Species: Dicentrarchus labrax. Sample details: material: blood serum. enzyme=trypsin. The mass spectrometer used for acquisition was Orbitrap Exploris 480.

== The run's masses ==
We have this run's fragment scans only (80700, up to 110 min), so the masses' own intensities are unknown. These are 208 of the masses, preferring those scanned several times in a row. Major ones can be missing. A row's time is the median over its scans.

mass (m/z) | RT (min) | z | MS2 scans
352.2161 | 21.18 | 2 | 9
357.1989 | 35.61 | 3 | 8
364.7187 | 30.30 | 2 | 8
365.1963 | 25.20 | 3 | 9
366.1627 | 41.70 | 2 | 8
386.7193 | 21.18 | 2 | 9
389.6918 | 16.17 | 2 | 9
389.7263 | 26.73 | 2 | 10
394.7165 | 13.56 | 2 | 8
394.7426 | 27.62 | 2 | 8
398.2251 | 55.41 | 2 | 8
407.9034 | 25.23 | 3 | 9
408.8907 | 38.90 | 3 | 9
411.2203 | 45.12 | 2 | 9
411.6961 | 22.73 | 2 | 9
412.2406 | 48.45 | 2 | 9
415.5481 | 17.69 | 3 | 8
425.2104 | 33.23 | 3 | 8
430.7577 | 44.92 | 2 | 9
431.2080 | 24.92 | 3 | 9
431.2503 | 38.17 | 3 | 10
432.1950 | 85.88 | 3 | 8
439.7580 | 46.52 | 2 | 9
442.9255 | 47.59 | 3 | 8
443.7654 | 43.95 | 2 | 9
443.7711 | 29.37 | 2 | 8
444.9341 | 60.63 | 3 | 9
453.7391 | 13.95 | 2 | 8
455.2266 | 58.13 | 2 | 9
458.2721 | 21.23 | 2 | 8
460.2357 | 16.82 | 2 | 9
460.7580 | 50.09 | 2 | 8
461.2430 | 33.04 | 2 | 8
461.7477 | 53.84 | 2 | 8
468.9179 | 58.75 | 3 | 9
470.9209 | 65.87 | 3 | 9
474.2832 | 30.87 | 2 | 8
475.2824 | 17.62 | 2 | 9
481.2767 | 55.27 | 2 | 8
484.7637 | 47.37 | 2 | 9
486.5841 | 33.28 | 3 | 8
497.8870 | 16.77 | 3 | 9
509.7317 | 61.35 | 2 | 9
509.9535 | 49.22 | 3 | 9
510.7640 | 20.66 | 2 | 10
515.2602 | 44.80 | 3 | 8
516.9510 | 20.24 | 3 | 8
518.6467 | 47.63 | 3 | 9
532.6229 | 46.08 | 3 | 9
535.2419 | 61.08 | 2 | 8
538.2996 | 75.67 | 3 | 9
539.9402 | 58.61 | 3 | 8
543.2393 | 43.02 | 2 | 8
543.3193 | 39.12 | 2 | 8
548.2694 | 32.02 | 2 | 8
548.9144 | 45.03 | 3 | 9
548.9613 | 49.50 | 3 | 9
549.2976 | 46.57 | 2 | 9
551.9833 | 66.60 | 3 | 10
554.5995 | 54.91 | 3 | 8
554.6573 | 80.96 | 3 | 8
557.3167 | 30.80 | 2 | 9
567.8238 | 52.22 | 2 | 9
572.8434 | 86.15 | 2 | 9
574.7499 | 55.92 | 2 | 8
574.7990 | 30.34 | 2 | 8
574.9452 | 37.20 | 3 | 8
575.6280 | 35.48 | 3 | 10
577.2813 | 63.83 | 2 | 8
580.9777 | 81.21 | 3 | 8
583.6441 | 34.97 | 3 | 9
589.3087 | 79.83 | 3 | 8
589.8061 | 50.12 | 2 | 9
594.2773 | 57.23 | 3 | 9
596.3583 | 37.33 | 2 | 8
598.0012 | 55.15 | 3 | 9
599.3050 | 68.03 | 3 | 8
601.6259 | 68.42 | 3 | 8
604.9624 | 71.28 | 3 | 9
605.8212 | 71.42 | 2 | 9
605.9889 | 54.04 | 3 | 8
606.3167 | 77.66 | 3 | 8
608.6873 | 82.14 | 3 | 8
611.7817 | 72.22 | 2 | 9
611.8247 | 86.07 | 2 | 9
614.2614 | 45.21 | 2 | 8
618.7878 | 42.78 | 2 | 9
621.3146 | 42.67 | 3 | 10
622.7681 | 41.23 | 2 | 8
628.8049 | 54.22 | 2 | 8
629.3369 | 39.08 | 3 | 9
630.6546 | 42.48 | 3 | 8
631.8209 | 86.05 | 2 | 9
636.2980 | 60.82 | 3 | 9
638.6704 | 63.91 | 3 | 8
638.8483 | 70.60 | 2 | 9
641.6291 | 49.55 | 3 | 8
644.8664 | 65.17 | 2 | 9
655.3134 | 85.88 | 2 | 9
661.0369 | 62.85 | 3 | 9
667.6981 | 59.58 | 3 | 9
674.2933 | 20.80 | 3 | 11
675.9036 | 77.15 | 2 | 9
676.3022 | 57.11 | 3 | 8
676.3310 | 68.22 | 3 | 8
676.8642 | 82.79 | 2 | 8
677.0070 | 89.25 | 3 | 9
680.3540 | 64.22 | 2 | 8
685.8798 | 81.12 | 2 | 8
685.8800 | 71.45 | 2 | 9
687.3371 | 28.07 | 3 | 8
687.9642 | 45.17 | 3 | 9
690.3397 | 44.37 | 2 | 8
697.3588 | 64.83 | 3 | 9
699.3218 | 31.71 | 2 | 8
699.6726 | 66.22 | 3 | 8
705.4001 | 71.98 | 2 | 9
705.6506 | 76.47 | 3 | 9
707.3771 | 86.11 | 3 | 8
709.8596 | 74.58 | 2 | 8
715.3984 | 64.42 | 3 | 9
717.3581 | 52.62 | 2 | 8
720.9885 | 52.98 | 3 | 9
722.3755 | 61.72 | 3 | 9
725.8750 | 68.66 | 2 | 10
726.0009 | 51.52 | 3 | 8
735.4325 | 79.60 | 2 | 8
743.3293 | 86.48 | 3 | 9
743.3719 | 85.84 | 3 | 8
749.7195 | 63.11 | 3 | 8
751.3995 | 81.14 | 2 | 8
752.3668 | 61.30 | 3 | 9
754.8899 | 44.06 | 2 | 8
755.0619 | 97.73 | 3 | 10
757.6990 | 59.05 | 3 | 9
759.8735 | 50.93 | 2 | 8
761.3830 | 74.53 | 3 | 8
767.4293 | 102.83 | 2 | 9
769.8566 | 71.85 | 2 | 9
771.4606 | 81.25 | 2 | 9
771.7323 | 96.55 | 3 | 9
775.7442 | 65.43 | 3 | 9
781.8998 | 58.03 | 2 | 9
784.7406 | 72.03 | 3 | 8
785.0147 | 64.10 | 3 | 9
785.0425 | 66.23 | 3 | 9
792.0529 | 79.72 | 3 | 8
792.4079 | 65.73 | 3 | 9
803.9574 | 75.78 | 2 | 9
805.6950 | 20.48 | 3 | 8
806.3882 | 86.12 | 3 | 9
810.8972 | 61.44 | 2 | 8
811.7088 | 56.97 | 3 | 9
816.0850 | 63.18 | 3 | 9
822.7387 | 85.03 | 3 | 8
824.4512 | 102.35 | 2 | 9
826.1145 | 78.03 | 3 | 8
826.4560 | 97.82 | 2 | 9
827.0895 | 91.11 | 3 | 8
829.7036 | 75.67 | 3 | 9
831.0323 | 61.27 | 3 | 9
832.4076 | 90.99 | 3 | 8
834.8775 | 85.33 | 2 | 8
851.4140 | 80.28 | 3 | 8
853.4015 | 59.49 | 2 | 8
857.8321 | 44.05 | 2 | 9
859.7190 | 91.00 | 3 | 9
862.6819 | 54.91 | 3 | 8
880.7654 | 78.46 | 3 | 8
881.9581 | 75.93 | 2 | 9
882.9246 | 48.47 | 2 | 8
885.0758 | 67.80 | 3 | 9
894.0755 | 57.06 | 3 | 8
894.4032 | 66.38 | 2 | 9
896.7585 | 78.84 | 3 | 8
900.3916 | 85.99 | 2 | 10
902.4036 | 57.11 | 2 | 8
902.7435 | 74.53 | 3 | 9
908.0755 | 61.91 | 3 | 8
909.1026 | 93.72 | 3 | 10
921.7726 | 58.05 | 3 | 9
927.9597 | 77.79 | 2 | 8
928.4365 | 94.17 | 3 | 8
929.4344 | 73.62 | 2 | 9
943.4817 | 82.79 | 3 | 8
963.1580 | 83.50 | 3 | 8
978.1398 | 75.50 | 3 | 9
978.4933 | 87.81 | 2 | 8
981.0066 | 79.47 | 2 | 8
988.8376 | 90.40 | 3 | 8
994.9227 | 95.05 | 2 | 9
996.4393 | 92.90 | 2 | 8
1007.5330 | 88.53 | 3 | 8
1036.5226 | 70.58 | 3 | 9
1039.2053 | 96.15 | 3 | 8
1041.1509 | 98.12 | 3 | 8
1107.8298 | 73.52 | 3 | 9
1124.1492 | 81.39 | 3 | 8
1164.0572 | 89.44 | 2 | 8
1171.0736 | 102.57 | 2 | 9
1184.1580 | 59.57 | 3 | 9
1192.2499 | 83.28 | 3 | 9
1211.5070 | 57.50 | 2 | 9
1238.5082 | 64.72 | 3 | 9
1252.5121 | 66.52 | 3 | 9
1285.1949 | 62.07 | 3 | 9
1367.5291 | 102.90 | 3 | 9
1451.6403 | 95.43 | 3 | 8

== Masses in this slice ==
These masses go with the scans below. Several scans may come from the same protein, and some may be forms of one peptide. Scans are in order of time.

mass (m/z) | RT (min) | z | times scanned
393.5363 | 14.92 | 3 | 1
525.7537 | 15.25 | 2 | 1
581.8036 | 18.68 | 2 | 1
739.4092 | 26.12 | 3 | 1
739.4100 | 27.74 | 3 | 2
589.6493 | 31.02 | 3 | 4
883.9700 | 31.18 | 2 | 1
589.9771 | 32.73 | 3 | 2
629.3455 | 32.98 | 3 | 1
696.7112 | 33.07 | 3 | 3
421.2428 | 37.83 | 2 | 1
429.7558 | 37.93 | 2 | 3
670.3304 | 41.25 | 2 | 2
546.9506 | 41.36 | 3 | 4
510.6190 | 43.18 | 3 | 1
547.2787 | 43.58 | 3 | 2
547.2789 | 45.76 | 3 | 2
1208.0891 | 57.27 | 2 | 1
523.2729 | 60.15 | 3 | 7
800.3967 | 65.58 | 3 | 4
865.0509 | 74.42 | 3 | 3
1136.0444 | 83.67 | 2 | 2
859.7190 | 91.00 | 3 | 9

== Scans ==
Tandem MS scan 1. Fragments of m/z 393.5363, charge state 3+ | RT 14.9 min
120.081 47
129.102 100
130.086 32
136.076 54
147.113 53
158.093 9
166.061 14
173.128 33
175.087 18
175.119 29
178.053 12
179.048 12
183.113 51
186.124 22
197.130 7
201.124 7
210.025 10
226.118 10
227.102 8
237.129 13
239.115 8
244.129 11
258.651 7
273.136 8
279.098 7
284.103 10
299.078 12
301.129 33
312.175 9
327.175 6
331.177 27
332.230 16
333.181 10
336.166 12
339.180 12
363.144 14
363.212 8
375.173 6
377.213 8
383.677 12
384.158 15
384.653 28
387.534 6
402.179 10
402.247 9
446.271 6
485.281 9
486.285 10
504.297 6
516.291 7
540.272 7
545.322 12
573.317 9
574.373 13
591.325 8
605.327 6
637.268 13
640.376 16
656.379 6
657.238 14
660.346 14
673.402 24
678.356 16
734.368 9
ID: YHTVSGW(ox)GKK
Confidence: more likely than not
Fragment ions:
y1-H2O 129.102
y1-NH3 130.086
immonium Y 136.076
y1 147.113
int. VSG-H2O 226.118
int. VSG 244.129
a2 273.136
b2 301.129
y3 332.230
y9+++ 339.180
p-H2O+++ 387.534
b3 402.179
y4-H2O 516.291
y5 591.325
y6-H2O 660.346
y6 678.356

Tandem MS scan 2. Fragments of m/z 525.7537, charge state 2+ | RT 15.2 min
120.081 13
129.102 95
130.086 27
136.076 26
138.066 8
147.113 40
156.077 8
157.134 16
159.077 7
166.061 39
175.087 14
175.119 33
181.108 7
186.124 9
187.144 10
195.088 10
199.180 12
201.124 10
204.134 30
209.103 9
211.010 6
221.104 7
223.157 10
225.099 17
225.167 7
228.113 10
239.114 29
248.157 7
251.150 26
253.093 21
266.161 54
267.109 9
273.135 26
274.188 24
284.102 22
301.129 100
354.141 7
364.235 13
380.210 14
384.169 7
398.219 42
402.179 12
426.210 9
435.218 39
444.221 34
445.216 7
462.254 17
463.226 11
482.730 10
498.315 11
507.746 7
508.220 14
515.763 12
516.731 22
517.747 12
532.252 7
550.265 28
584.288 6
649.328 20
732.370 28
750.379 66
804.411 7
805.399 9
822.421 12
ID: YHTVSGW(ox)GK
Confidence: more likely than not
Fragment ions:
y1-H2O 129.102
y1-NH3 130.086
immonium Y 136.076
y1 147.113
y2-H2O 186.124
y2 204.134
a2 273.135
b2 301.129
b3-H2O 384.169
b3 402.179
y8-H2O++ 435.218
y8++ 444.221
y4-H2O 445.216
y4 463.226
y5-H2O 532.252
y5 550.265
y6 649.328
y7-H2O 732.370
y7 750.379

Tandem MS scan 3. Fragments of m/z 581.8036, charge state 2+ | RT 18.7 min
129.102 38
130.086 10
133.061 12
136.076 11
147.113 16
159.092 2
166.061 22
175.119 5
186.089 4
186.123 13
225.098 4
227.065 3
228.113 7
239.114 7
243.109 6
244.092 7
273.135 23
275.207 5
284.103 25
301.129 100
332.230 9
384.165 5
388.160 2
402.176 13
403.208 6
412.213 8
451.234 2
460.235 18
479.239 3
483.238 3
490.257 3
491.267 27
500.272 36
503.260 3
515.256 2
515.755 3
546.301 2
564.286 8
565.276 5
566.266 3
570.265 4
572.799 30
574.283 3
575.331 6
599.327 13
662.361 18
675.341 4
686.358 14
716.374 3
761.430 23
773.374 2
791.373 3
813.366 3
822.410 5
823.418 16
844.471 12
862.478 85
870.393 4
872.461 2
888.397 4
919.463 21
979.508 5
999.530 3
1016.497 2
ID: YHTVSGWGKK
Confidence: almost certain
Fragment ions:
y1-H2O 129.102
y1-NH3 130.086
immonium Y 136.076
y1 147.113
immonium W 159.092
int. GK 186.123
int. HT 239.114
a2 273.135
y2 275.207
b2 301.129
y3 332.230
b3-H2O 384.165
int. SGWG 388.160
b3 402.176
b4-H2O 483.238
y9-H2O++ 491.267
y9++ 500.272
b5-H2O 570.265
p-H2O++ 572.799
y5 575.331
y6 662.361
y7 761.430
b7-H2O 813.366
y8-H2O 844.471
y8 862.478
b8-H2O 870.393
b8 888.397
y9 999.530
b9 1016.497
Probably co-isolated: DQPFENREK/2 at m/z 581.78, with b2 244.092, y4 546.301, y5 675.341, y6 822.410, y7 919.463

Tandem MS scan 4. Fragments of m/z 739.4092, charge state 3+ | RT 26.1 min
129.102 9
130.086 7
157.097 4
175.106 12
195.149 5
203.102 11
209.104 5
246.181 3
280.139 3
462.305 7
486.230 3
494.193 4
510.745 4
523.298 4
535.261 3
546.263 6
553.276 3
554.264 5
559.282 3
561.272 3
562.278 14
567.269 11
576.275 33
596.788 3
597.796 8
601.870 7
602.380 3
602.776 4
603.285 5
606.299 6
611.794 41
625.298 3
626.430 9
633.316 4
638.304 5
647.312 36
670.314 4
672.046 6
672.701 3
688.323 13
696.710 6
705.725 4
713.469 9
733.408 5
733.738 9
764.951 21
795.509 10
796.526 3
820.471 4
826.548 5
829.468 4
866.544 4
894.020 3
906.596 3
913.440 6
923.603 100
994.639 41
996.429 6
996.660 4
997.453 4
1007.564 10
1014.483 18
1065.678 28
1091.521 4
ID: TTGGNKEPGATHAAPLSPILRK
Confidence: almost certain
Fragment ions:
y1-H2O 129.102
y1-NH3 130.086
a2 175.106
b2 203.102
int. HA 209.104
int. HAA 280.139
y8++ 462.305
int. PGATHA 535.261
b6 559.282
b12-H2O++ 567.269
b12++ 576.275
y11++ 601.870
b13-NH3++ 603.285
b13++ 611.794
y5 626.430
b14-H2O++ 638.304
b14++ 647.312
b7-H2O 670.314
y20+++ 672.046
b7 688.323
y21+++ 705.725
y6 713.469
p-H2O+++ 733.408
p-NH3+++ 733.738
y15++ 764.951
y16-H2O++ 820.471
y7 826.548
y16++ 829.468
b10 913.440
y8 923.603
y9 994.639
b11-NH3 997.453
y20++ 1007.564
b11 1014.483
y10 1065.678

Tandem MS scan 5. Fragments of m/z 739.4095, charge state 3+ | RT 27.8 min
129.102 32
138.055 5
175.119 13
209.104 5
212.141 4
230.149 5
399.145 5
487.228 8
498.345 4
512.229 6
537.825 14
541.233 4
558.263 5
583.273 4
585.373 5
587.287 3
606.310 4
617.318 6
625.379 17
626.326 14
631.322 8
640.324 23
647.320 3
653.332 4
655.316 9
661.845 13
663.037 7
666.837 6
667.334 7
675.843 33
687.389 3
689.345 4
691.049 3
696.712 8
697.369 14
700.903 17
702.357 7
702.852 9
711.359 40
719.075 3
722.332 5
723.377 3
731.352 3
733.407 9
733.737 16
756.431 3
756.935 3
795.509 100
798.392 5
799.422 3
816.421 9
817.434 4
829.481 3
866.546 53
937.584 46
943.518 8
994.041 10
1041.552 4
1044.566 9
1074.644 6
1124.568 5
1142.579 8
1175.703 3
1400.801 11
ID: KTTGGNKEPGATHAAPLSPILR
Confidence: almost certain
Fragment ions:
y1 175.119
int. HA 209.104
b2-H2O 212.141
b2 230.149
y4 498.345
y10++ 537.825
y5 585.373
b13-H2O++ 631.322
b13++ 640.324
b14-H2O++ 666.837
b14-NH3++ 667.334
b14++ 675.843
y21+++ 696.712
y14++ 700.903
b15-H2O++ 702.357
b15-NH3++ 702.852
b15++ 711.359
p-H2O+++ 733.407
p-NH3+++ 733.737
y7 795.509
b8 816.421
y16++ 829.481
y8 866.546
y9 937.584
y19++ 943.518
y20++ 994.041
y21++ 1044.566
y10 1074.644
b12-H2O 1124.568
b12 1142.579
y14 1400.801

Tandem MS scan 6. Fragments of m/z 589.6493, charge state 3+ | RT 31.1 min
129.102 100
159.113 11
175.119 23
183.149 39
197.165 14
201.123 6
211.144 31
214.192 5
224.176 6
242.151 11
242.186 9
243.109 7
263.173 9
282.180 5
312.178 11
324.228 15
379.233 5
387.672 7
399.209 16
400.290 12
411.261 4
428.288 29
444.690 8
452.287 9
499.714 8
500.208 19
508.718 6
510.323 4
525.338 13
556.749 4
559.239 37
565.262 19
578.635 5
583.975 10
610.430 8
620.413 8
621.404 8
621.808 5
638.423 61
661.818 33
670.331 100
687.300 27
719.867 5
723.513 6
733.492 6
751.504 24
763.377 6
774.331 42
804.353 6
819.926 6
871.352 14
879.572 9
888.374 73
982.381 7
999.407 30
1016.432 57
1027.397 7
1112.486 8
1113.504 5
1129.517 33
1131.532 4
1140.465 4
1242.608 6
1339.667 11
ID: KLSVPIIQNSQC(cam)SHR
Confidence: almost certain
Fragment ions:
y1 175.119
int. PI-CO 183.149
int. LS 201.123
int. PI 211.144
a2 214.192
b2-H2O 224.176
int. IQ 242.151
b2 242.186
int. QN 243.109
b5++ 263.173
y2 312.178
int. PII 324.228
y6++ 387.672
y3 399.209
a4 400.290
b4-NH3 411.261
b4 428.288
y7++ 444.690
int. PIIQ 452.287
y8-H2O++ 499.714
y8-NH3++ 500.208
y8++ 508.718
b5 525.338
y9-NH3++ 556.749
y4 559.239
y9++ 565.262
p-NH3+++ 583.975
a6 610.430
b6-H2O 620.413
b6-NH3 621.404
y10++ 621.808
b6 638.423
y11-NH3++ 661.818
y11++ 670.331
y5 687.300
y12++ 719.867
a7 723.513
b7-H2O 733.492
b7 751.504
y13++ 763.377
y6 774.331
y14++ 819.926
y7-NH3 871.352
b8 879.572
y7 888.374
y8-NH3 999.407
y8 1016.432
y9-NH3 1112.486
y9 1129.517
y10 1242.608
y11 1339.667

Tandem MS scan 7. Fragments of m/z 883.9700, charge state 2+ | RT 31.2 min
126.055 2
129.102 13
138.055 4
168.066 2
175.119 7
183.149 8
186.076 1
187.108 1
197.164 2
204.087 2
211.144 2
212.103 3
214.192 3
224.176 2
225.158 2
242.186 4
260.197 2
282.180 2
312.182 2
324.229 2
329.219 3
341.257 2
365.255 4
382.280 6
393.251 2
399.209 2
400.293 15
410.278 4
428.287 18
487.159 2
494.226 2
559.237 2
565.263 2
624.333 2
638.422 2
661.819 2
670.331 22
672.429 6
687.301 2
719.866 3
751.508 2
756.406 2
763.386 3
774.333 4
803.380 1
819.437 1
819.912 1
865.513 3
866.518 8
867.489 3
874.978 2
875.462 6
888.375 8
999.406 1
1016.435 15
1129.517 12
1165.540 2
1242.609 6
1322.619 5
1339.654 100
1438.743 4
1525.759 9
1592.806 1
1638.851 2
Same neutral mass as scan 6, in a different charge state and at about the same time. The peaks in common include scan 6's y8, y9, y9++, y10, y11, y11++, y12++ and y13++.
ID: KLSVPIIQNSQC(cam)SHR
Confidence: almost certain
Fragment ions:
y1 175.119
int. PI-CO 183.149
int. SV 187.108
int. PI 211.144
a2 214.192
b2-H2O 224.176
b2-NH3 225.158
b2 242.186
y2 312.182
int. PII 324.229
b3 329.219
y3 399.209
a4 400.293
b4-H2O 410.278
b4 428.287
y4 559.237
y9++ 565.263
b6 638.422
y11-NH3++ 661.819
y11++ 670.331
y5 687.301
y12++ 719.866
b7 751.508
y13++ 763.386
y6 774.333
p-NH3++ 875.462
y7 888.375
y8-NH3 999.406
y8 1016.435
y9 1129.517
y10 1242.609
y11-NH3 1322.619
y11 1339.654
y13 1525.759
b14 1592.806
y14 1638.851

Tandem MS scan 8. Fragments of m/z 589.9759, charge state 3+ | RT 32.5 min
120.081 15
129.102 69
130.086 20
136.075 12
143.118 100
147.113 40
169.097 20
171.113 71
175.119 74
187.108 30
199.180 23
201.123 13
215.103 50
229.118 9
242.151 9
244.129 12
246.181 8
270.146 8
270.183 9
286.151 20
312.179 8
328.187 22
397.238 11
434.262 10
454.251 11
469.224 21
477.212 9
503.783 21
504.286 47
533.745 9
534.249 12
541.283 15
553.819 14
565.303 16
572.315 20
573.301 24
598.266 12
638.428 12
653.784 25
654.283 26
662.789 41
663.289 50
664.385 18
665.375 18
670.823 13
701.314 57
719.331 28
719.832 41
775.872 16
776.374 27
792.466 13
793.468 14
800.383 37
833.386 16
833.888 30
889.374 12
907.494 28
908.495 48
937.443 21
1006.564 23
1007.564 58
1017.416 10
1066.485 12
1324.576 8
ID: KLSVPIIQN(deam)SQC(cam)SHR
Confidence: less likely
Other contenders: KLSVPIIQNSQ(deam)C(cam)SHR, less likely; KLSVPIIQ(deam)NSQC(cam)SHR, less likely
The site of the modification is ambiguous.
Fragment ions, taking the likeliest candidate:
y1 175.119
y2 312.179
b6 638.428
y11++ 670.823
y7 889.374
y8 1017.416

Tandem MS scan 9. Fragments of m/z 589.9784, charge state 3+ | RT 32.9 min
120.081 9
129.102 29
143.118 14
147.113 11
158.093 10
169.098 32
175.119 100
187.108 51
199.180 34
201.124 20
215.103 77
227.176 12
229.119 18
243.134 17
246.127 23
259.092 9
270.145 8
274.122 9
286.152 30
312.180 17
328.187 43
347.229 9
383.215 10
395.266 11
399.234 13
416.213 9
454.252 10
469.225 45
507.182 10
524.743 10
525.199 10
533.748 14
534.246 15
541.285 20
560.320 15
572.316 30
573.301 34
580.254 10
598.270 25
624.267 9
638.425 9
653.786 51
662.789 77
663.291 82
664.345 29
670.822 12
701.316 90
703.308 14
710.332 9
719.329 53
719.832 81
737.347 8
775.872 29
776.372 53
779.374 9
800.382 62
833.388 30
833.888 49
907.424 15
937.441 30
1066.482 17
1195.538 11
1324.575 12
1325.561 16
ID: KLSVPIIQN(deam)SQC(cam)SHR
Confidence: less likely
Other contenders: KLSVPIIQ(deam)NSQC(cam)SHR, less likely; KLSVPIIQNSQ(deam)C(cam)SHR, less likely
The site of the modification is ambiguous.
Fragment ions, taking the likeliest candidate:
y1-NH3 158.093
y1 175.119
y2 312.180
b6 638.425
y11++ 670.822

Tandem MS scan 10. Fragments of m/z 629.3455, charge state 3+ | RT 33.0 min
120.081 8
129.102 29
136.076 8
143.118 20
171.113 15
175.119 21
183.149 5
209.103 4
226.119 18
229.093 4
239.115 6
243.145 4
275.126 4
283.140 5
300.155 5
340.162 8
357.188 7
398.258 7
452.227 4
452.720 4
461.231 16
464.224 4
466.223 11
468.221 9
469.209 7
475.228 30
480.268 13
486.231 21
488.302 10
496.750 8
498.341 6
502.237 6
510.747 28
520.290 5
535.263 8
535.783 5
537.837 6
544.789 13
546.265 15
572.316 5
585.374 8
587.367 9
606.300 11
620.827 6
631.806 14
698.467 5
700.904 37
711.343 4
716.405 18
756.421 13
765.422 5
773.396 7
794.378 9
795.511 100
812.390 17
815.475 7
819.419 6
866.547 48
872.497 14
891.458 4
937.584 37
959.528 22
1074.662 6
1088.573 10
Relative to scan 5, this peptide measures about 330.19 Da lighter. The peaks in common include that scan's y1, y4, y5, y7, y8, y9 and y14++. Moved by the same mass, divided by the ion's charge: scan 5's b8 to 486.231 (b5 here), b12 to 812.390 (b9 here), b13++ to 475.228 (b10++ here), b14++ to 510.747 (b11++ here), b15++ to 546.265 (b12++ here).
ID: GGNKEPGATHAAPLSPILR
Confidence: almost certain
Fragment ions:
y1 175.119
int. HA 209.103
int. PGA 226.119
b3 229.093
int. TH 239.115
int. NK 243.145
b6-H2O++ 283.140
b4-NH3 340.162
b4 357.188
y7++ 398.258
int. PGATH 464.224
b10-H2O++ 466.223
b5-H2O 468.221
b5-NH3 469.209
b10++ 475.228
b5 486.231
y4 498.341
b11-NH3++ 502.237
b11++ 510.747
int. PGATHA 535.263
b12++ 546.265
y5 585.374
y14++ 700.904
b8 711.343
y15-H2O++ 756.421
y15++ 765.422
b9-H2O 794.378
y7 795.511
b9 812.390
y8 866.547
y9 937.584

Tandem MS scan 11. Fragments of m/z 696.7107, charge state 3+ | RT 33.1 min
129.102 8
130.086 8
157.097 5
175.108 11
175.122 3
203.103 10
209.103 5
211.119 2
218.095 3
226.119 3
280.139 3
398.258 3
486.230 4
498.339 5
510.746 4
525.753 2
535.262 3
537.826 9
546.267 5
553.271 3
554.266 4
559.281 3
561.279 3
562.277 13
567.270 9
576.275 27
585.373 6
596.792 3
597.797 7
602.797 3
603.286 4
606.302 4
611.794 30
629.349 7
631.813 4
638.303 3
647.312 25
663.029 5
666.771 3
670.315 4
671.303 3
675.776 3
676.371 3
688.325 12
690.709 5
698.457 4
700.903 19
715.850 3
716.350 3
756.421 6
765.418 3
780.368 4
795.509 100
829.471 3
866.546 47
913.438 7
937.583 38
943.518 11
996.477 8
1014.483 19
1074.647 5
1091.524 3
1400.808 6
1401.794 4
Relative to scan 4, this peptide measures about 128.10 Da lighter. The peaks in common include that scan's b2, b6, b7, b10, b11, b12++, b13++ and b14++. Moved by the same mass, divided by the ion's charge: that scan's y5 to 498.339 (y4 here), y6 to 585.373 (y5 here), y7 to 698.457 (y6 here), y8 to 795.509 (y7 here), y8++ to 398.258 (y7++ here).
ID: TTGGNKEPGATHAAPLSPILR
Confidence: almost certain
Fragment ions:
a2 175.108
b2 203.103
int. HA 209.103
int. PGA 226.119
int. HAA 280.139
y7++ 398.258
y4 498.339
int. PGATHA 535.262
y10++ 537.826
b6 559.281
b12-H2O++ 567.270
b12++ 576.275
y5 585.373
b13-NH3++ 603.286
b13++ 611.794
y19+++ 629.349
b14-H2O++ 638.303
b14++ 647.312
y20+++ 663.029
b7-H2O 670.315
b7-NH3 671.303
b7 688.325
p-H2O+++ 690.709
y6 698.457
y14++ 700.903
y15-H2O++ 756.421
y15++ 765.418
y7 795.509
y16++ 829.471
y8 866.546
b10 913.438
y9 937.583
y19++ 943.518
b11-H2O 996.477
b11 1014.483
y10 1074.647
y14 1400.808

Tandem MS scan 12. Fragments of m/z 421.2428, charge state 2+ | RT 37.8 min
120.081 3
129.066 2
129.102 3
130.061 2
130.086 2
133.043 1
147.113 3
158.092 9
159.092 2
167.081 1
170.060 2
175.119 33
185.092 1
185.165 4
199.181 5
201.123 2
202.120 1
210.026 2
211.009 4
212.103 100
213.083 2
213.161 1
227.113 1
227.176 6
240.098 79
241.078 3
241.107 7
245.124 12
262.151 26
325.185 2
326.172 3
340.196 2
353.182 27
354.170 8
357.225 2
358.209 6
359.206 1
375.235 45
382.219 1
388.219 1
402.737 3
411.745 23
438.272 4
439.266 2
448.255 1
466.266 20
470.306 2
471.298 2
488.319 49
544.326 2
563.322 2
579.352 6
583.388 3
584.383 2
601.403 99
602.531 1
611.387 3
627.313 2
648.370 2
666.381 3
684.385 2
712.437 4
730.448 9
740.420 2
ID: (pyro)-QELLLSR
Confidence: almost certain
Fragment ions:
y1-NH3 158.092
y1 175.119
int. LL-CO 199.181
int. LS 201.123
int. LL 227.176
y2-NH3 245.124
y2 262.151
a3 326.172
b3 354.170
y3-H2O 357.225
y3-NH3 358.209
y3 375.235
y4-H2O 470.306
y4 488.319
y5-H2O 583.388
y5 601.403
y6-H2O 712.437
y6 730.448

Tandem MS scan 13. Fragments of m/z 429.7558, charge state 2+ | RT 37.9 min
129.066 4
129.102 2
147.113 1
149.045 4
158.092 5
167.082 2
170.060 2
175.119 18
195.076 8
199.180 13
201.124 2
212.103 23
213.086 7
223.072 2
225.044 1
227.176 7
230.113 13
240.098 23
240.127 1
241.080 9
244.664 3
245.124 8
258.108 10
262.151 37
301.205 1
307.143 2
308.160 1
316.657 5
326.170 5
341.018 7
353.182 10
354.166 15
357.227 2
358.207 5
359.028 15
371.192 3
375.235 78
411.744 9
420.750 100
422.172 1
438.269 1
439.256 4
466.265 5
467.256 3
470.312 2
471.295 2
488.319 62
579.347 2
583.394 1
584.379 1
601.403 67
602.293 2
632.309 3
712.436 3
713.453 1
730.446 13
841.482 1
Compared with scan 12, this peptide measures about 17.03 Da heavier. Shared peaks include scan 12's y1, y2, y3, y4, y5 and y6. Moved by the same mass: scan 12's b3 to 371.192.
ID: QELLLSR
Confidence: almost certain
Fragment ions:
y1-NH3 158.092
y1 175.119
int. LL-CO 199.180
int. LS 201.124
int. LL 227.176
a2 230.113
b2-H2O 240.098
b2-NH3 241.080
y4++ 244.664
y2-NH3 245.124
b2 258.108
y2 262.151
y5++ 301.205
b3-H2O 353.182
b3-NH3 354.166
y3-H2O 357.227
y3-NH3 358.207
b3 371.192
y3 375.235
p-H2O++ 420.750
b4-H2O 466.265
y4-H2O 470.312
y4-NH3 471.295
y4 488.319
b5-H2O 579.347
y5-H2O 583.394
y5-NH3 584.379
y5 601.403
y6-H2O 712.436
y6 730.446

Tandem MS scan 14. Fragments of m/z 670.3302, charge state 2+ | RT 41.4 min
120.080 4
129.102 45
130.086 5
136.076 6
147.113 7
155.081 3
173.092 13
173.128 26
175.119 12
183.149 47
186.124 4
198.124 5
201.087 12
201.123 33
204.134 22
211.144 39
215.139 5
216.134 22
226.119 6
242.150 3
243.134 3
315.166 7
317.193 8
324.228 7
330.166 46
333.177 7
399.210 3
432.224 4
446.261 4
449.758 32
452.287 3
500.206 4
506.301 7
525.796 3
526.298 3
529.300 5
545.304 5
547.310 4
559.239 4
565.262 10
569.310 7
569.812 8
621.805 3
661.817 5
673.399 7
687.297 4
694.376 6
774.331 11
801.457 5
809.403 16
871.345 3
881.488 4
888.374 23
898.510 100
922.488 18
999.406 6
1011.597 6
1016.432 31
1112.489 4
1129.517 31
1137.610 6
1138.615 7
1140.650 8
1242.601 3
Against scan 7, the neutral mass is about 427.28 Da lighter. Shared peaks include scan 7's y4, y5, y6, y7, y8, y9, y9++ and y10. Shifted by that mass: scan 7's b6 to 211.144 (b2 here), b7 to 324.228 (b3 here).
ID: PIIQNSQC(cam)SHR
Confidence: almost certain
Fragment ions:
y1 175.119
a2 183.149
b2 211.144
b3 324.228
y3 399.210
b4 452.287
y8-NH3++ 500.206
y4 559.239
y9++ 565.262
y10++ 621.805
p-NH3++ 661.817
y5 687.297
y6 774.331
y7-NH3 871.345
y7 888.374
y8-NH3 999.406
y8 1016.432
y9-NH3 1112.489
y9 1129.517
y10 1242.601

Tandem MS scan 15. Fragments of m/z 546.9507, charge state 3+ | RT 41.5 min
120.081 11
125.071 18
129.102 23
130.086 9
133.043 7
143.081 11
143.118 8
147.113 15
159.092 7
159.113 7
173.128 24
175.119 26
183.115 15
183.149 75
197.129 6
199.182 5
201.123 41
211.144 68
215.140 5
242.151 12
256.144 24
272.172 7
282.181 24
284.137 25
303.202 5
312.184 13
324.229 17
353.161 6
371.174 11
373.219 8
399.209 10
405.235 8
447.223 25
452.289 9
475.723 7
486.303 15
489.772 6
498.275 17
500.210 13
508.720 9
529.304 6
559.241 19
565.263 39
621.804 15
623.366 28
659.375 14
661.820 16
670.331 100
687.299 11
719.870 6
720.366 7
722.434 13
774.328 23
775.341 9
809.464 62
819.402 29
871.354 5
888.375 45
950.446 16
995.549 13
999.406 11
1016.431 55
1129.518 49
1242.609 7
Relative to scan 7, the neutral mass is about 128.10 Da lighter. Shared peaks include that scan's y6, y7, y8, y9, y9++, y10, y11++ and y12++. Moved by the same mass: scan 7's b3 to 201.123 (b2 here).
ID: LSVPIIQNSQC(cam)SHR
Confidence: almost certain
Fragment ions:
immonium C(cam) 133.043
a2 173.128
y1 175.119
b2-H2O 183.115
int. PI-CO 183.149
int. VP 197.129
b2 201.123
int. PI 211.144
int. IQ 242.151
b3-H2O 282.181
int. PII 324.229
y3 399.209
y11+++ 447.223
int. PIIQ 452.289
y8-NH3++ 500.210
y8++ 508.720
y4 559.241
y9++ 565.263
y10++ 621.804
y11-NH3++ 661.820
y11++ 670.331
y5 687.299
y12++ 719.870
y12++ iso1 720.366
y6 774.328
y7-NH3 871.354
y7 888.375
y8-NH3 999.406
y8 1016.431
y9 1129.518
y10 1242.609

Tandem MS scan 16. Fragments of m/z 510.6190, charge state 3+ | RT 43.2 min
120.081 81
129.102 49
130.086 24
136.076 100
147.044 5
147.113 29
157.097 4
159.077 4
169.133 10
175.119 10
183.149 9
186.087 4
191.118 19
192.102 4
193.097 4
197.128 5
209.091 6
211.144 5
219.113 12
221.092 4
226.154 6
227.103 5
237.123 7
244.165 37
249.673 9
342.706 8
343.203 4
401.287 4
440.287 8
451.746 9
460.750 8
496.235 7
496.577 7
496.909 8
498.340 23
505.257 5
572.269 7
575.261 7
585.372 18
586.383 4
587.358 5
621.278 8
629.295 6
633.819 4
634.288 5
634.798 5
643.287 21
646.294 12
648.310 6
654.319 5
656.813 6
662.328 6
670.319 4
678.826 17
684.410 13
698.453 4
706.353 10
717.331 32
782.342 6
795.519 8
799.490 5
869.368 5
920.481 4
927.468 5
Against scan 10, the neutral mass is about 356.18 Da lighter. Shared peaks include that scan's y1, y4 and y5.
ID: EPGATHAAPLSPILR
Confidence: almost certain
Fragment ions:
y1 175.119
b2-H2O 209.091
b2 227.103
y4++ 249.673
y3 401.287
y4 498.340
b6-H2O 575.261
y5 585.372
b7-H2O 646.294
y6 698.453
b8-H2O 717.331
b10-H2O 927.468

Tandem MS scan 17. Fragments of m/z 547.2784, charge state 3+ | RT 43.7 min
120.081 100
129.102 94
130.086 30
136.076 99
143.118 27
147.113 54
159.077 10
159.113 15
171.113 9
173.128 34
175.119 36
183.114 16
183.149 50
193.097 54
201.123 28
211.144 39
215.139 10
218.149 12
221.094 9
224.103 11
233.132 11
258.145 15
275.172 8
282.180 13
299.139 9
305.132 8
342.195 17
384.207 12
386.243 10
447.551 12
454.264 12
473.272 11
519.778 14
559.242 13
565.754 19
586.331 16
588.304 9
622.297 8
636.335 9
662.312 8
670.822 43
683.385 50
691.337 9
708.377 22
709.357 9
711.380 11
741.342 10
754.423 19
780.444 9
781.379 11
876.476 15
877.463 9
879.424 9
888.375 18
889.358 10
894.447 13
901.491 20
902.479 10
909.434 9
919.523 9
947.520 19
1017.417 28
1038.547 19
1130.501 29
Relative to scan 15, the neutral mass is about 0.98 Da heavier. The peaks in common include that scan's b2, y1, y4 and y7. Shifted by that mass, divided by the ion's charge: scan 15's y8 to 1017.417, y9 to 1130.501, y9++ to 565.754, y10++ to 622.297, y11++ to 670.822.
ID: LSVPIIQ(deam)NSQC(cam)SHR
Confidence: more likely than not
Other contenders: LSVPIIQN(deam)SQC(cam)SHR, less likely; LSVPIIQNSQ(deam)C(cam)SHR, less likely
The site of the modification is ambiguous.
Fragment ions, taking the likeliest candidate:
a2 173.128
y1 175.119
b2-H2O 183.114
b2 201.123
b3-H2O 282.180
y11+++ 447.551
y4 559.242
y9++ 565.754
y10++ 622.297
y11-NH3++ 662.312
y11++ 670.822
y7 888.375
y8 1017.417
y9 1130.501

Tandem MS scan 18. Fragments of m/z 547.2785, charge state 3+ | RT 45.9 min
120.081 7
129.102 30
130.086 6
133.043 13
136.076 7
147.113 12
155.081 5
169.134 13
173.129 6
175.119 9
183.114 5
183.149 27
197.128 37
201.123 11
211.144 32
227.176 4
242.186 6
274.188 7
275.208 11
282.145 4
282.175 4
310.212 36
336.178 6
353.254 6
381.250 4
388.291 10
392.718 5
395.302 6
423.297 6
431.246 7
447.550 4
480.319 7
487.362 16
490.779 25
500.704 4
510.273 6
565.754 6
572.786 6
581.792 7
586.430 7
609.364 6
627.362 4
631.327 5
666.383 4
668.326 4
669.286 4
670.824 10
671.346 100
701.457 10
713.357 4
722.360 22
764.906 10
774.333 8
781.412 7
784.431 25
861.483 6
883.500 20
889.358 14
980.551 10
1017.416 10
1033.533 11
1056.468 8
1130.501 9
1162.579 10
Relative to scan 15, the neutral mass is about 0.98 Da heavier. The peaks in common include that scan's b2, y1 and y6. Moved by the same mass, divided by the ion's charge: that scan's y7 to 889.358, y8 to 1017.416, y9 to 1130.501, y9++ to 565.754, y11++ to 670.824.
ID: LSVPIIQN(deam)SQC(cam)SHR
Confidence: highly likely
Fragment ions:
immonium C(cam) 133.043
a2 173.129
y1 175.119
b2-H2O 183.114
b2 201.123
y11+++ 447.550
y8-NH3++ 500.704
y9++ 565.754
y5-H2O 669.286
y11++ 670.824
y6 774.333
y7 889.358
y8 1017.416
y9 1130.501

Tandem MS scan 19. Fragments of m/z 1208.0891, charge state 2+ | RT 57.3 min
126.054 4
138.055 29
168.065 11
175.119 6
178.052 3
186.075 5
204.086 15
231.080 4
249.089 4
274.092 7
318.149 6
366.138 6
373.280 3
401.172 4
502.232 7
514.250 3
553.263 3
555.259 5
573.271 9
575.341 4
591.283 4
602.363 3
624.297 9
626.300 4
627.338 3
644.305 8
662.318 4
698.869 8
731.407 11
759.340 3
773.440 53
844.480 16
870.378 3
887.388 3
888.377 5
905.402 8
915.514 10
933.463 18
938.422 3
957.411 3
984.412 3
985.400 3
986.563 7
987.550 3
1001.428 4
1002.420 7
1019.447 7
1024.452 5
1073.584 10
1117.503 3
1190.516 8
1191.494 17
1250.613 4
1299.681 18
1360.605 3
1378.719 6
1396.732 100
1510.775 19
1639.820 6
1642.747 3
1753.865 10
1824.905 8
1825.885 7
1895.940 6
ID: GIM(ox)TTAANENPPESAAAPTSDLLK
Confidence: almost certain
Fragment ions:
int. M(ox)T-H2O 231.080
int. M(ox)T 249.089
b3 318.149
y3 373.280
b5-H2O 502.232
int. PTSDL 514.250
int. PPESAA 553.263
b6-H2O 573.271
y5 575.341
b6 591.283
int. PTSDLL 627.338
b7-H2O 644.305
b7 662.318
y14++ 698.869
b8-NH3 759.340
y7 773.440
y8 844.480
b9-H2O 887.388
b9-NH3 888.377
b9 905.402
y9 915.514
y10 986.563
b10-H2O 1001.428
b10-NH3 1002.420
b10 1019.447
y11 1073.584
y13 1299.681
y14-H2O 1378.719
y14 1396.732
y15 1510.775
y16 1639.820
b17 1642.747
y17 1753.865
y18 1824.905
y19 1895.940

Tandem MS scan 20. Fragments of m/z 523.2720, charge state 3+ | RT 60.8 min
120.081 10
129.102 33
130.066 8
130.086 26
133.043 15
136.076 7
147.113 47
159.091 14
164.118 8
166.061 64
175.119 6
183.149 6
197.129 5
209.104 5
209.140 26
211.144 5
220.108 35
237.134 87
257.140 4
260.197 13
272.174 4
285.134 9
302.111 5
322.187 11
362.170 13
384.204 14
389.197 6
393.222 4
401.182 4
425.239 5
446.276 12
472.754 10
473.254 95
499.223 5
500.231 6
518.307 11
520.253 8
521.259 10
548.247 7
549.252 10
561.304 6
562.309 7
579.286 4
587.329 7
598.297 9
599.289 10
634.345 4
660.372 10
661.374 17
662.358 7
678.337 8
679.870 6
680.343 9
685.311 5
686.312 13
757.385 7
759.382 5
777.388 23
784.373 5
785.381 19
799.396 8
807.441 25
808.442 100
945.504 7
ID: HAIPVC(cam)LPTADFAR
Confidence: highly likely
Fragment ions:
immonium F 120.081
immonium C(cam) 133.043
y1 175.119
b2 209.104
b3 322.187
y7++ 389.197
y3 393.222
b5 518.307
y5 579.286
b6 678.337
y7-H2O 759.382
y7 777.388

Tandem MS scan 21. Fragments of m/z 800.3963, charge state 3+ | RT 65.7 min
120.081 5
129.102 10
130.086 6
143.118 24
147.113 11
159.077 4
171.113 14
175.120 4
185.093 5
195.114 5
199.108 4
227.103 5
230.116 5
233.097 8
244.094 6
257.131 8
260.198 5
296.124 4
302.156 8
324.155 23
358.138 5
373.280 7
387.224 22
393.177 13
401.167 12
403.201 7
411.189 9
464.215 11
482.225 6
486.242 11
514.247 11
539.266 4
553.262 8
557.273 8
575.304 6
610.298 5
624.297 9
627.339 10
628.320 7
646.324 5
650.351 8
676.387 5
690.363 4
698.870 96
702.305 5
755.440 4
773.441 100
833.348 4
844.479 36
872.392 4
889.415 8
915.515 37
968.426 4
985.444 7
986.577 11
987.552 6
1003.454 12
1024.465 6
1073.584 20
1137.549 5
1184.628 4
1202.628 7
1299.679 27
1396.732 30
Compared with scan 19, this peptide measures about 16.00 Da lighter. Shared peaks include scan 19's y3, y7, y8, y9, y11, y13, y14 and y14++. Shifted by that mass: scan 19's b3 to 302.156, b7 to 646.324, b9 to 889.415, b10 to 1003.454.
ID: GIMTTAANENPPESAAAPTSDLLK
Confidence: almost certain
Fragment ions:
y1-H2O 129.102
y1-NH3 130.086
a2 143.118
y1 147.113
int. SA 159.077
b2 171.113
int. PP 195.114
int. PT 199.108
int. PE 227.103
int. MT 233.097
int. NE 244.094
y2 260.198
b3 302.156
int. PPE 324.155
int. NEN 358.138
y3 373.280
y7++ 387.224
int. PTSD 401.167
b4 403.201
int. PPES 411.189
int. PPESA 482.225
b5-H2O 486.242
int. PPESAA 553.262
b6-H2O 557.273
int. PTSDLL 627.339
b7 646.324
y6 676.387
y14-NH3++ 690.363
y14++ 698.870
y7 773.441
y8 844.479
b9 889.415
y9 915.515
b10-H2O 985.444
b10 1003.454
y11 1073.584
y12 1202.628
y13 1299.679
y14 1396.732

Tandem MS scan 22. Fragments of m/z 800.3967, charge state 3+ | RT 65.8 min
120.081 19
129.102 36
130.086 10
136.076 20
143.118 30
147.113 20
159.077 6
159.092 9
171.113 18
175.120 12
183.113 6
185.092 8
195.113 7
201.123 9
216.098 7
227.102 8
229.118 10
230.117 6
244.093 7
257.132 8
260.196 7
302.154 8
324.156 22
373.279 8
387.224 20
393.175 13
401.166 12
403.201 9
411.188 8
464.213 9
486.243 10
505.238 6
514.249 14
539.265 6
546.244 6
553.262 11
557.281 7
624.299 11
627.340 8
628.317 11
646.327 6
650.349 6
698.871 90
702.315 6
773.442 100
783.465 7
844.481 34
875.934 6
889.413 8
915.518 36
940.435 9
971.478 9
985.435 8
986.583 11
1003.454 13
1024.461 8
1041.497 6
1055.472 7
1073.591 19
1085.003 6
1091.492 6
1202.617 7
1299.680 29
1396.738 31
The same precursor as scan 21 and at about the same time. Recurring here: scan 21's y7++, y8, y9, y11, y12, y13, y14 and y14++.
ID: GIMTTAANENPPESAAAPTSDLLK
Confidence: almost certain
Fragment ions:
y1-H2O 129.102
y1-NH3 130.086
a2 143.118
y1 147.113
int. SA 159.077
b2 171.113
int. PP 195.113
int. DL-CO 201.123
int. NE-CO 216.098
int. PE 227.102
int. DL 229.118
int. NE 244.093
y2 260.196
b3 302.154
int. PPE 324.156
y3 373.279
y7++ 387.224
int. PTSD 401.166
b4 403.201
int. PPES 411.188
b5-H2O 486.243
int. PTSDL 514.249
int. PPESAA 553.262
b6-H2O 557.281
int. PTSDLL 627.340
b7-H2O 628.317
b7 646.327
y13++ 650.349
y14++ 698.871
y7 773.442
y8 844.481
b9 889.413
y9 915.518
b10-H2O 985.435
b10 1003.454
y11 1073.591
y12 1202.617
y13 1299.680
y14 1396.738

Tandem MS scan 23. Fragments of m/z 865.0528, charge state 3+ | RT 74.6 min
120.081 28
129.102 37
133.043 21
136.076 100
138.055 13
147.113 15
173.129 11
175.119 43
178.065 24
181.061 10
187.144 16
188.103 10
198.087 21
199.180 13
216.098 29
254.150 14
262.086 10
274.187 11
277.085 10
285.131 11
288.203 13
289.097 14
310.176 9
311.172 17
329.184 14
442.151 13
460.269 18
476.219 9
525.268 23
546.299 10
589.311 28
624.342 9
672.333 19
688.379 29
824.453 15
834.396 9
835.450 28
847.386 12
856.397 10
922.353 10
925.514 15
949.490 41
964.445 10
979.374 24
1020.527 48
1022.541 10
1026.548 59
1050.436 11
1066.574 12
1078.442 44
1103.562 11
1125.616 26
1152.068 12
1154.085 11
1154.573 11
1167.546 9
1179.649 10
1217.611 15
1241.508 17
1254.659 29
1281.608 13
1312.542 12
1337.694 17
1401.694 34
ID: GC(cam)SHPGYYGVYANM(ox)ANFVEWVR
Confidence: almost certain
Fragment ions:
immonium F 120.081
immonium C(cam) 133.043
immonium Y 136.076
y1 175.119
int. NM(ox) 262.086
y2 274.187
b4 442.151
y3 460.269
y4 589.311
y5 688.379
y6 835.450
b8 922.353
y7 949.490
b9 979.374
y8 1020.527
b10 1078.442
y9-CH4SO 1103.562
y10-CH4SO 1217.611
b11 1241.508
y10 1281.608
b12 1312.542

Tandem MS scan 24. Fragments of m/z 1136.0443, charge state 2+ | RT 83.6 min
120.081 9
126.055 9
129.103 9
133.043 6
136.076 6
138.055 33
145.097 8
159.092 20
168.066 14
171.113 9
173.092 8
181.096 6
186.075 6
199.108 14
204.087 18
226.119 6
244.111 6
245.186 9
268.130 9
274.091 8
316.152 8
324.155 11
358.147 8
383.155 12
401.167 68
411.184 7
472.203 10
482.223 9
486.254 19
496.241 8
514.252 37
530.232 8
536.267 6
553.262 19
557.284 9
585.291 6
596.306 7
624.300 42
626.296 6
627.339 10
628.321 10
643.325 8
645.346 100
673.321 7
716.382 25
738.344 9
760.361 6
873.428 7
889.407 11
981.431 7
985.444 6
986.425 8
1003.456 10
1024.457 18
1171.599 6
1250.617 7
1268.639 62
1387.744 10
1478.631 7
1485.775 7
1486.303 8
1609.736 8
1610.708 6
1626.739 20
Relative to scan 21, the neutral mass is about 128.09 Da lighter. The peaks in common include that scan's b2, b9 and b10. Shifted by that mass: scan 21's y3 to 245.186 (y2 here), y7 to 645.346 (y6 here), y8 to 716.382 (y7 here), y13 to 1171.599 (y12 here), y14 to 1268.639 (y13 here).
ID: GIMTTAANENPPESAAAPTSDLL
Confidence: highly likely
Fragment ions:
b2 171.113
y2 245.186
int. SDL 316.152
int. PPE 324.155
int. PTSD 401.167
int. PPES 411.184
int. PPESA 482.223
int. PTSDL 514.252
int. PPESAA 553.262
y6-H2O 627.339
b7-H2O 628.321
y6 645.346
y7 716.382
b8 760.361
b9 889.407
b10-H2O 985.444
b10-NH3 986.425
b10 1003.456
y12 1171.599
y13-H2O 1250.617
y13 1268.639
b17-NH3 1609.736
b17 1626.739

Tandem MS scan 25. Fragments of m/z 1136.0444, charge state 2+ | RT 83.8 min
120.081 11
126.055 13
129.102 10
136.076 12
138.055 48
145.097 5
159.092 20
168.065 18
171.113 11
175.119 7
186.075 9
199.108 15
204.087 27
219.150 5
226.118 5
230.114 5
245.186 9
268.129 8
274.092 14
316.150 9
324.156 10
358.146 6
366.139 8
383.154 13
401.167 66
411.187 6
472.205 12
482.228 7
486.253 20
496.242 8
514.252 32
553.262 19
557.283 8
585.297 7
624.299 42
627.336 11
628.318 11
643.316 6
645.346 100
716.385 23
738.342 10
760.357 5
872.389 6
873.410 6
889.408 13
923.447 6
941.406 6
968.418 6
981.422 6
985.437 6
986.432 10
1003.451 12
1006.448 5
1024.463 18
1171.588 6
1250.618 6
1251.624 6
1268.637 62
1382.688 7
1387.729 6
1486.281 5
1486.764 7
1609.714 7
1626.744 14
The same precursor as scan 24 and at about the same time. Recurring here: that scan's b9, b10, b17, y2, y6, y7, y12 and y13.
ID: GIMTTAANENPPESAAAPTSDLL
Confidence: highly likely
Fragment ions:
b2 171.113
int. SAA 230.114
y2 245.186
int. SDL 316.150
int. PPE 324.156
int. PTSD 401.167
int. PPES 411.187
int. PPESA 482.228
int. PTSDL 514.252
int. PPESAA 553.262
y6-H2O 627.336
b7-H2O 628.318
y6 645.346
y7 716.385
b9-NH3 872.389
b9 889.408
b10-H2O 985.437
b10-NH3 986.432
b10 1003.451
y12 1171.588
y13-H2O 1250.618
y13-H2O iso1 1251.624
y13 1268.637
y14 1382.688
b17-NH3 1609.714
b17 1626.744

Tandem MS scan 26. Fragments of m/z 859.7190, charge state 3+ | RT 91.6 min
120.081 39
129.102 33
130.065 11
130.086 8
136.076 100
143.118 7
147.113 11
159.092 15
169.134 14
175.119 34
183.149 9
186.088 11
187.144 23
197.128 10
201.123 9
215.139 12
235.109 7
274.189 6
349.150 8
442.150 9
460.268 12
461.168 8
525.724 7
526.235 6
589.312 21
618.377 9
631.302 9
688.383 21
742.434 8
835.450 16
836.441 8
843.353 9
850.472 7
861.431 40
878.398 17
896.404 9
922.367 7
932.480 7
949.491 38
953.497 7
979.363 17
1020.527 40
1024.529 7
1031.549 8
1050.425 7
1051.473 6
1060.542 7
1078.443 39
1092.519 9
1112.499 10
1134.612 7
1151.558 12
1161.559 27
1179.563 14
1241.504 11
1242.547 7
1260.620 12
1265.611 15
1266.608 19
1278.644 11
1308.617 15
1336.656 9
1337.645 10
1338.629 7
Against scan 23, this peptide measures about 16.00 Da lighter. Recurring here: scan 23's y1, y2, y3, y4, y5, y6, y7 and y8. Moved by the same mass: that scan's y10 to 1265.611.
ID: GC(cam)SHPGYYGVYANMANFVEWVR
Confidence: almost certain
Fragment ions:
immonium F 120.081
immonium Y 136.076
immonium W 159.092
y1 175.119
int. AN 186.088
int. YA 235.109
y2 274.189
int. YAN 349.150
b4 442.150
y3 460.268
y4 589.312
y5 688.383
y6 835.450
y7 949.491
b9 979.363
y8 1020.527
b10 1078.443
y9 1151.558
b11 1241.504
y10 1265.611
y10 iso1 1266.608
y11 1336.656

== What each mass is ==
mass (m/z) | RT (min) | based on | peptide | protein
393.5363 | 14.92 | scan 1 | YHTVSGW(ox)GKK (uncertain) | Coagulation factor VIIi (A0A8P4KKF0), if the peptide is right
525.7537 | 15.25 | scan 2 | YHTVSGW(ox)GK (uncertain) | Coagulation factor VIIi (A0A8P4KKF0), if the peptide is right
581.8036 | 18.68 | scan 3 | YHTVSGWGKK | Coagulation factor VIIi (A0A8P4KKF0)
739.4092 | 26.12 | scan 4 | TTGGNKEPGATHAAPLSPILRK | Coagulation factor VIIi (A0A8P4KKF0)
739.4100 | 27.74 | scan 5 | KTTGGNKEPGATHAAPLSPILR | Coagulation factor VIIi (A0A8P4KKF0)
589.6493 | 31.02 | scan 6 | KLSVPIIQNSQC(cam)SHR | Coagulation factor VIIi (A0A8P4KKF0)
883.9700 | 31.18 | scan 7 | KLSVPIIQNSQC(cam)SHR | Coagulation factor VIIi (A0A8P4KKF0)
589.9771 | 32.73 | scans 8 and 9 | KLSVPIIQN(deam)SQC(cam)SHR (only a guess) | Coagulation factor VIIi (A0A8P4KKF0), if the peptide is right
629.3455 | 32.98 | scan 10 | GGNKEPGATHAAPLSPILR | Coagulation factor VIIi (A0A8P4KKF0)
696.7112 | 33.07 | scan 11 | TTGGNKEPGATHAAPLSPILR | Coagulation factor VIIi (A0A8P4KKF0)
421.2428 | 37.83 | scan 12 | (pyro)-QELLLSR | Coagulation factor VIIi (A0A8P4KKF0)
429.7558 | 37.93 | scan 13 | QELLLSR | Coagulation factor VIIi (A0A8P4KKF0)
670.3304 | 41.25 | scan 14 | PIIQNSQC(cam)SHR | Coagulation factor VIIi (A0A8P4KKF0)
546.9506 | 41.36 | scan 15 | LSVPIIQNSQC(cam)SHR | Coagulation factor VIIi (A0A8P4KKF0)
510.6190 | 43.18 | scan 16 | EPGATHAAPLSPILR | Coagulation factor VIIi (A0A8P4KKF0)
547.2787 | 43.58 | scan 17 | LSVPIIQ(deam)NSQC(cam)SHR (site uncertain) | Coagulation factor VIIi (A0A8P4KKF0)
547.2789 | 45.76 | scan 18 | LSVPIIQN(deam)SQC(cam)SHR | Coagulation factor VIIi (A0A8P4KKF0)
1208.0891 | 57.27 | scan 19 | GIM(ox)TTAANENPPESAAAPTSDLLK | Coagulation factor VIIi (A0A8P4KKF0)
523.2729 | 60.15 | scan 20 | HAIPVC(cam)LPTADFAR | Coagulation factor VIIi (A0A8P4KKF0)
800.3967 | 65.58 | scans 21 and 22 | GIMTTAANENPPESAAAPTSDLLK | Coagulation factor VIIi (A0A8P4KKF0)
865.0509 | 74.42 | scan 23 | GC(cam)SHPGYYGVYANM(ox)ANFVEWVR | Coagulation factor VIIi (A0A8P4KKF0)
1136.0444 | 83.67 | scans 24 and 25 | GIMTTAANENPPESAAAPTSDLL | Coagulation factor VIIi (A0A8P4KKF0)
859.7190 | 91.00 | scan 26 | GC(cam)SHPGYYGVYANMANFVEWVR | Coagulation factor VIIi (A0A8P4KKF0)

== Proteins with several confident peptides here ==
- Scans 3, 4, 5, 6, 7, 10, 11, 12, 13, 14, 15, 16, 17, 18, 19, 20, 21, 22, 23, 24, 25 and 26: 14 peptides of Coagulation factor VIIi (A0A8P4KKF0). These scans cover residues 296-362 and 411-456 of its 460 residues. Scans 1, 2, 8 and 9 may belong here too.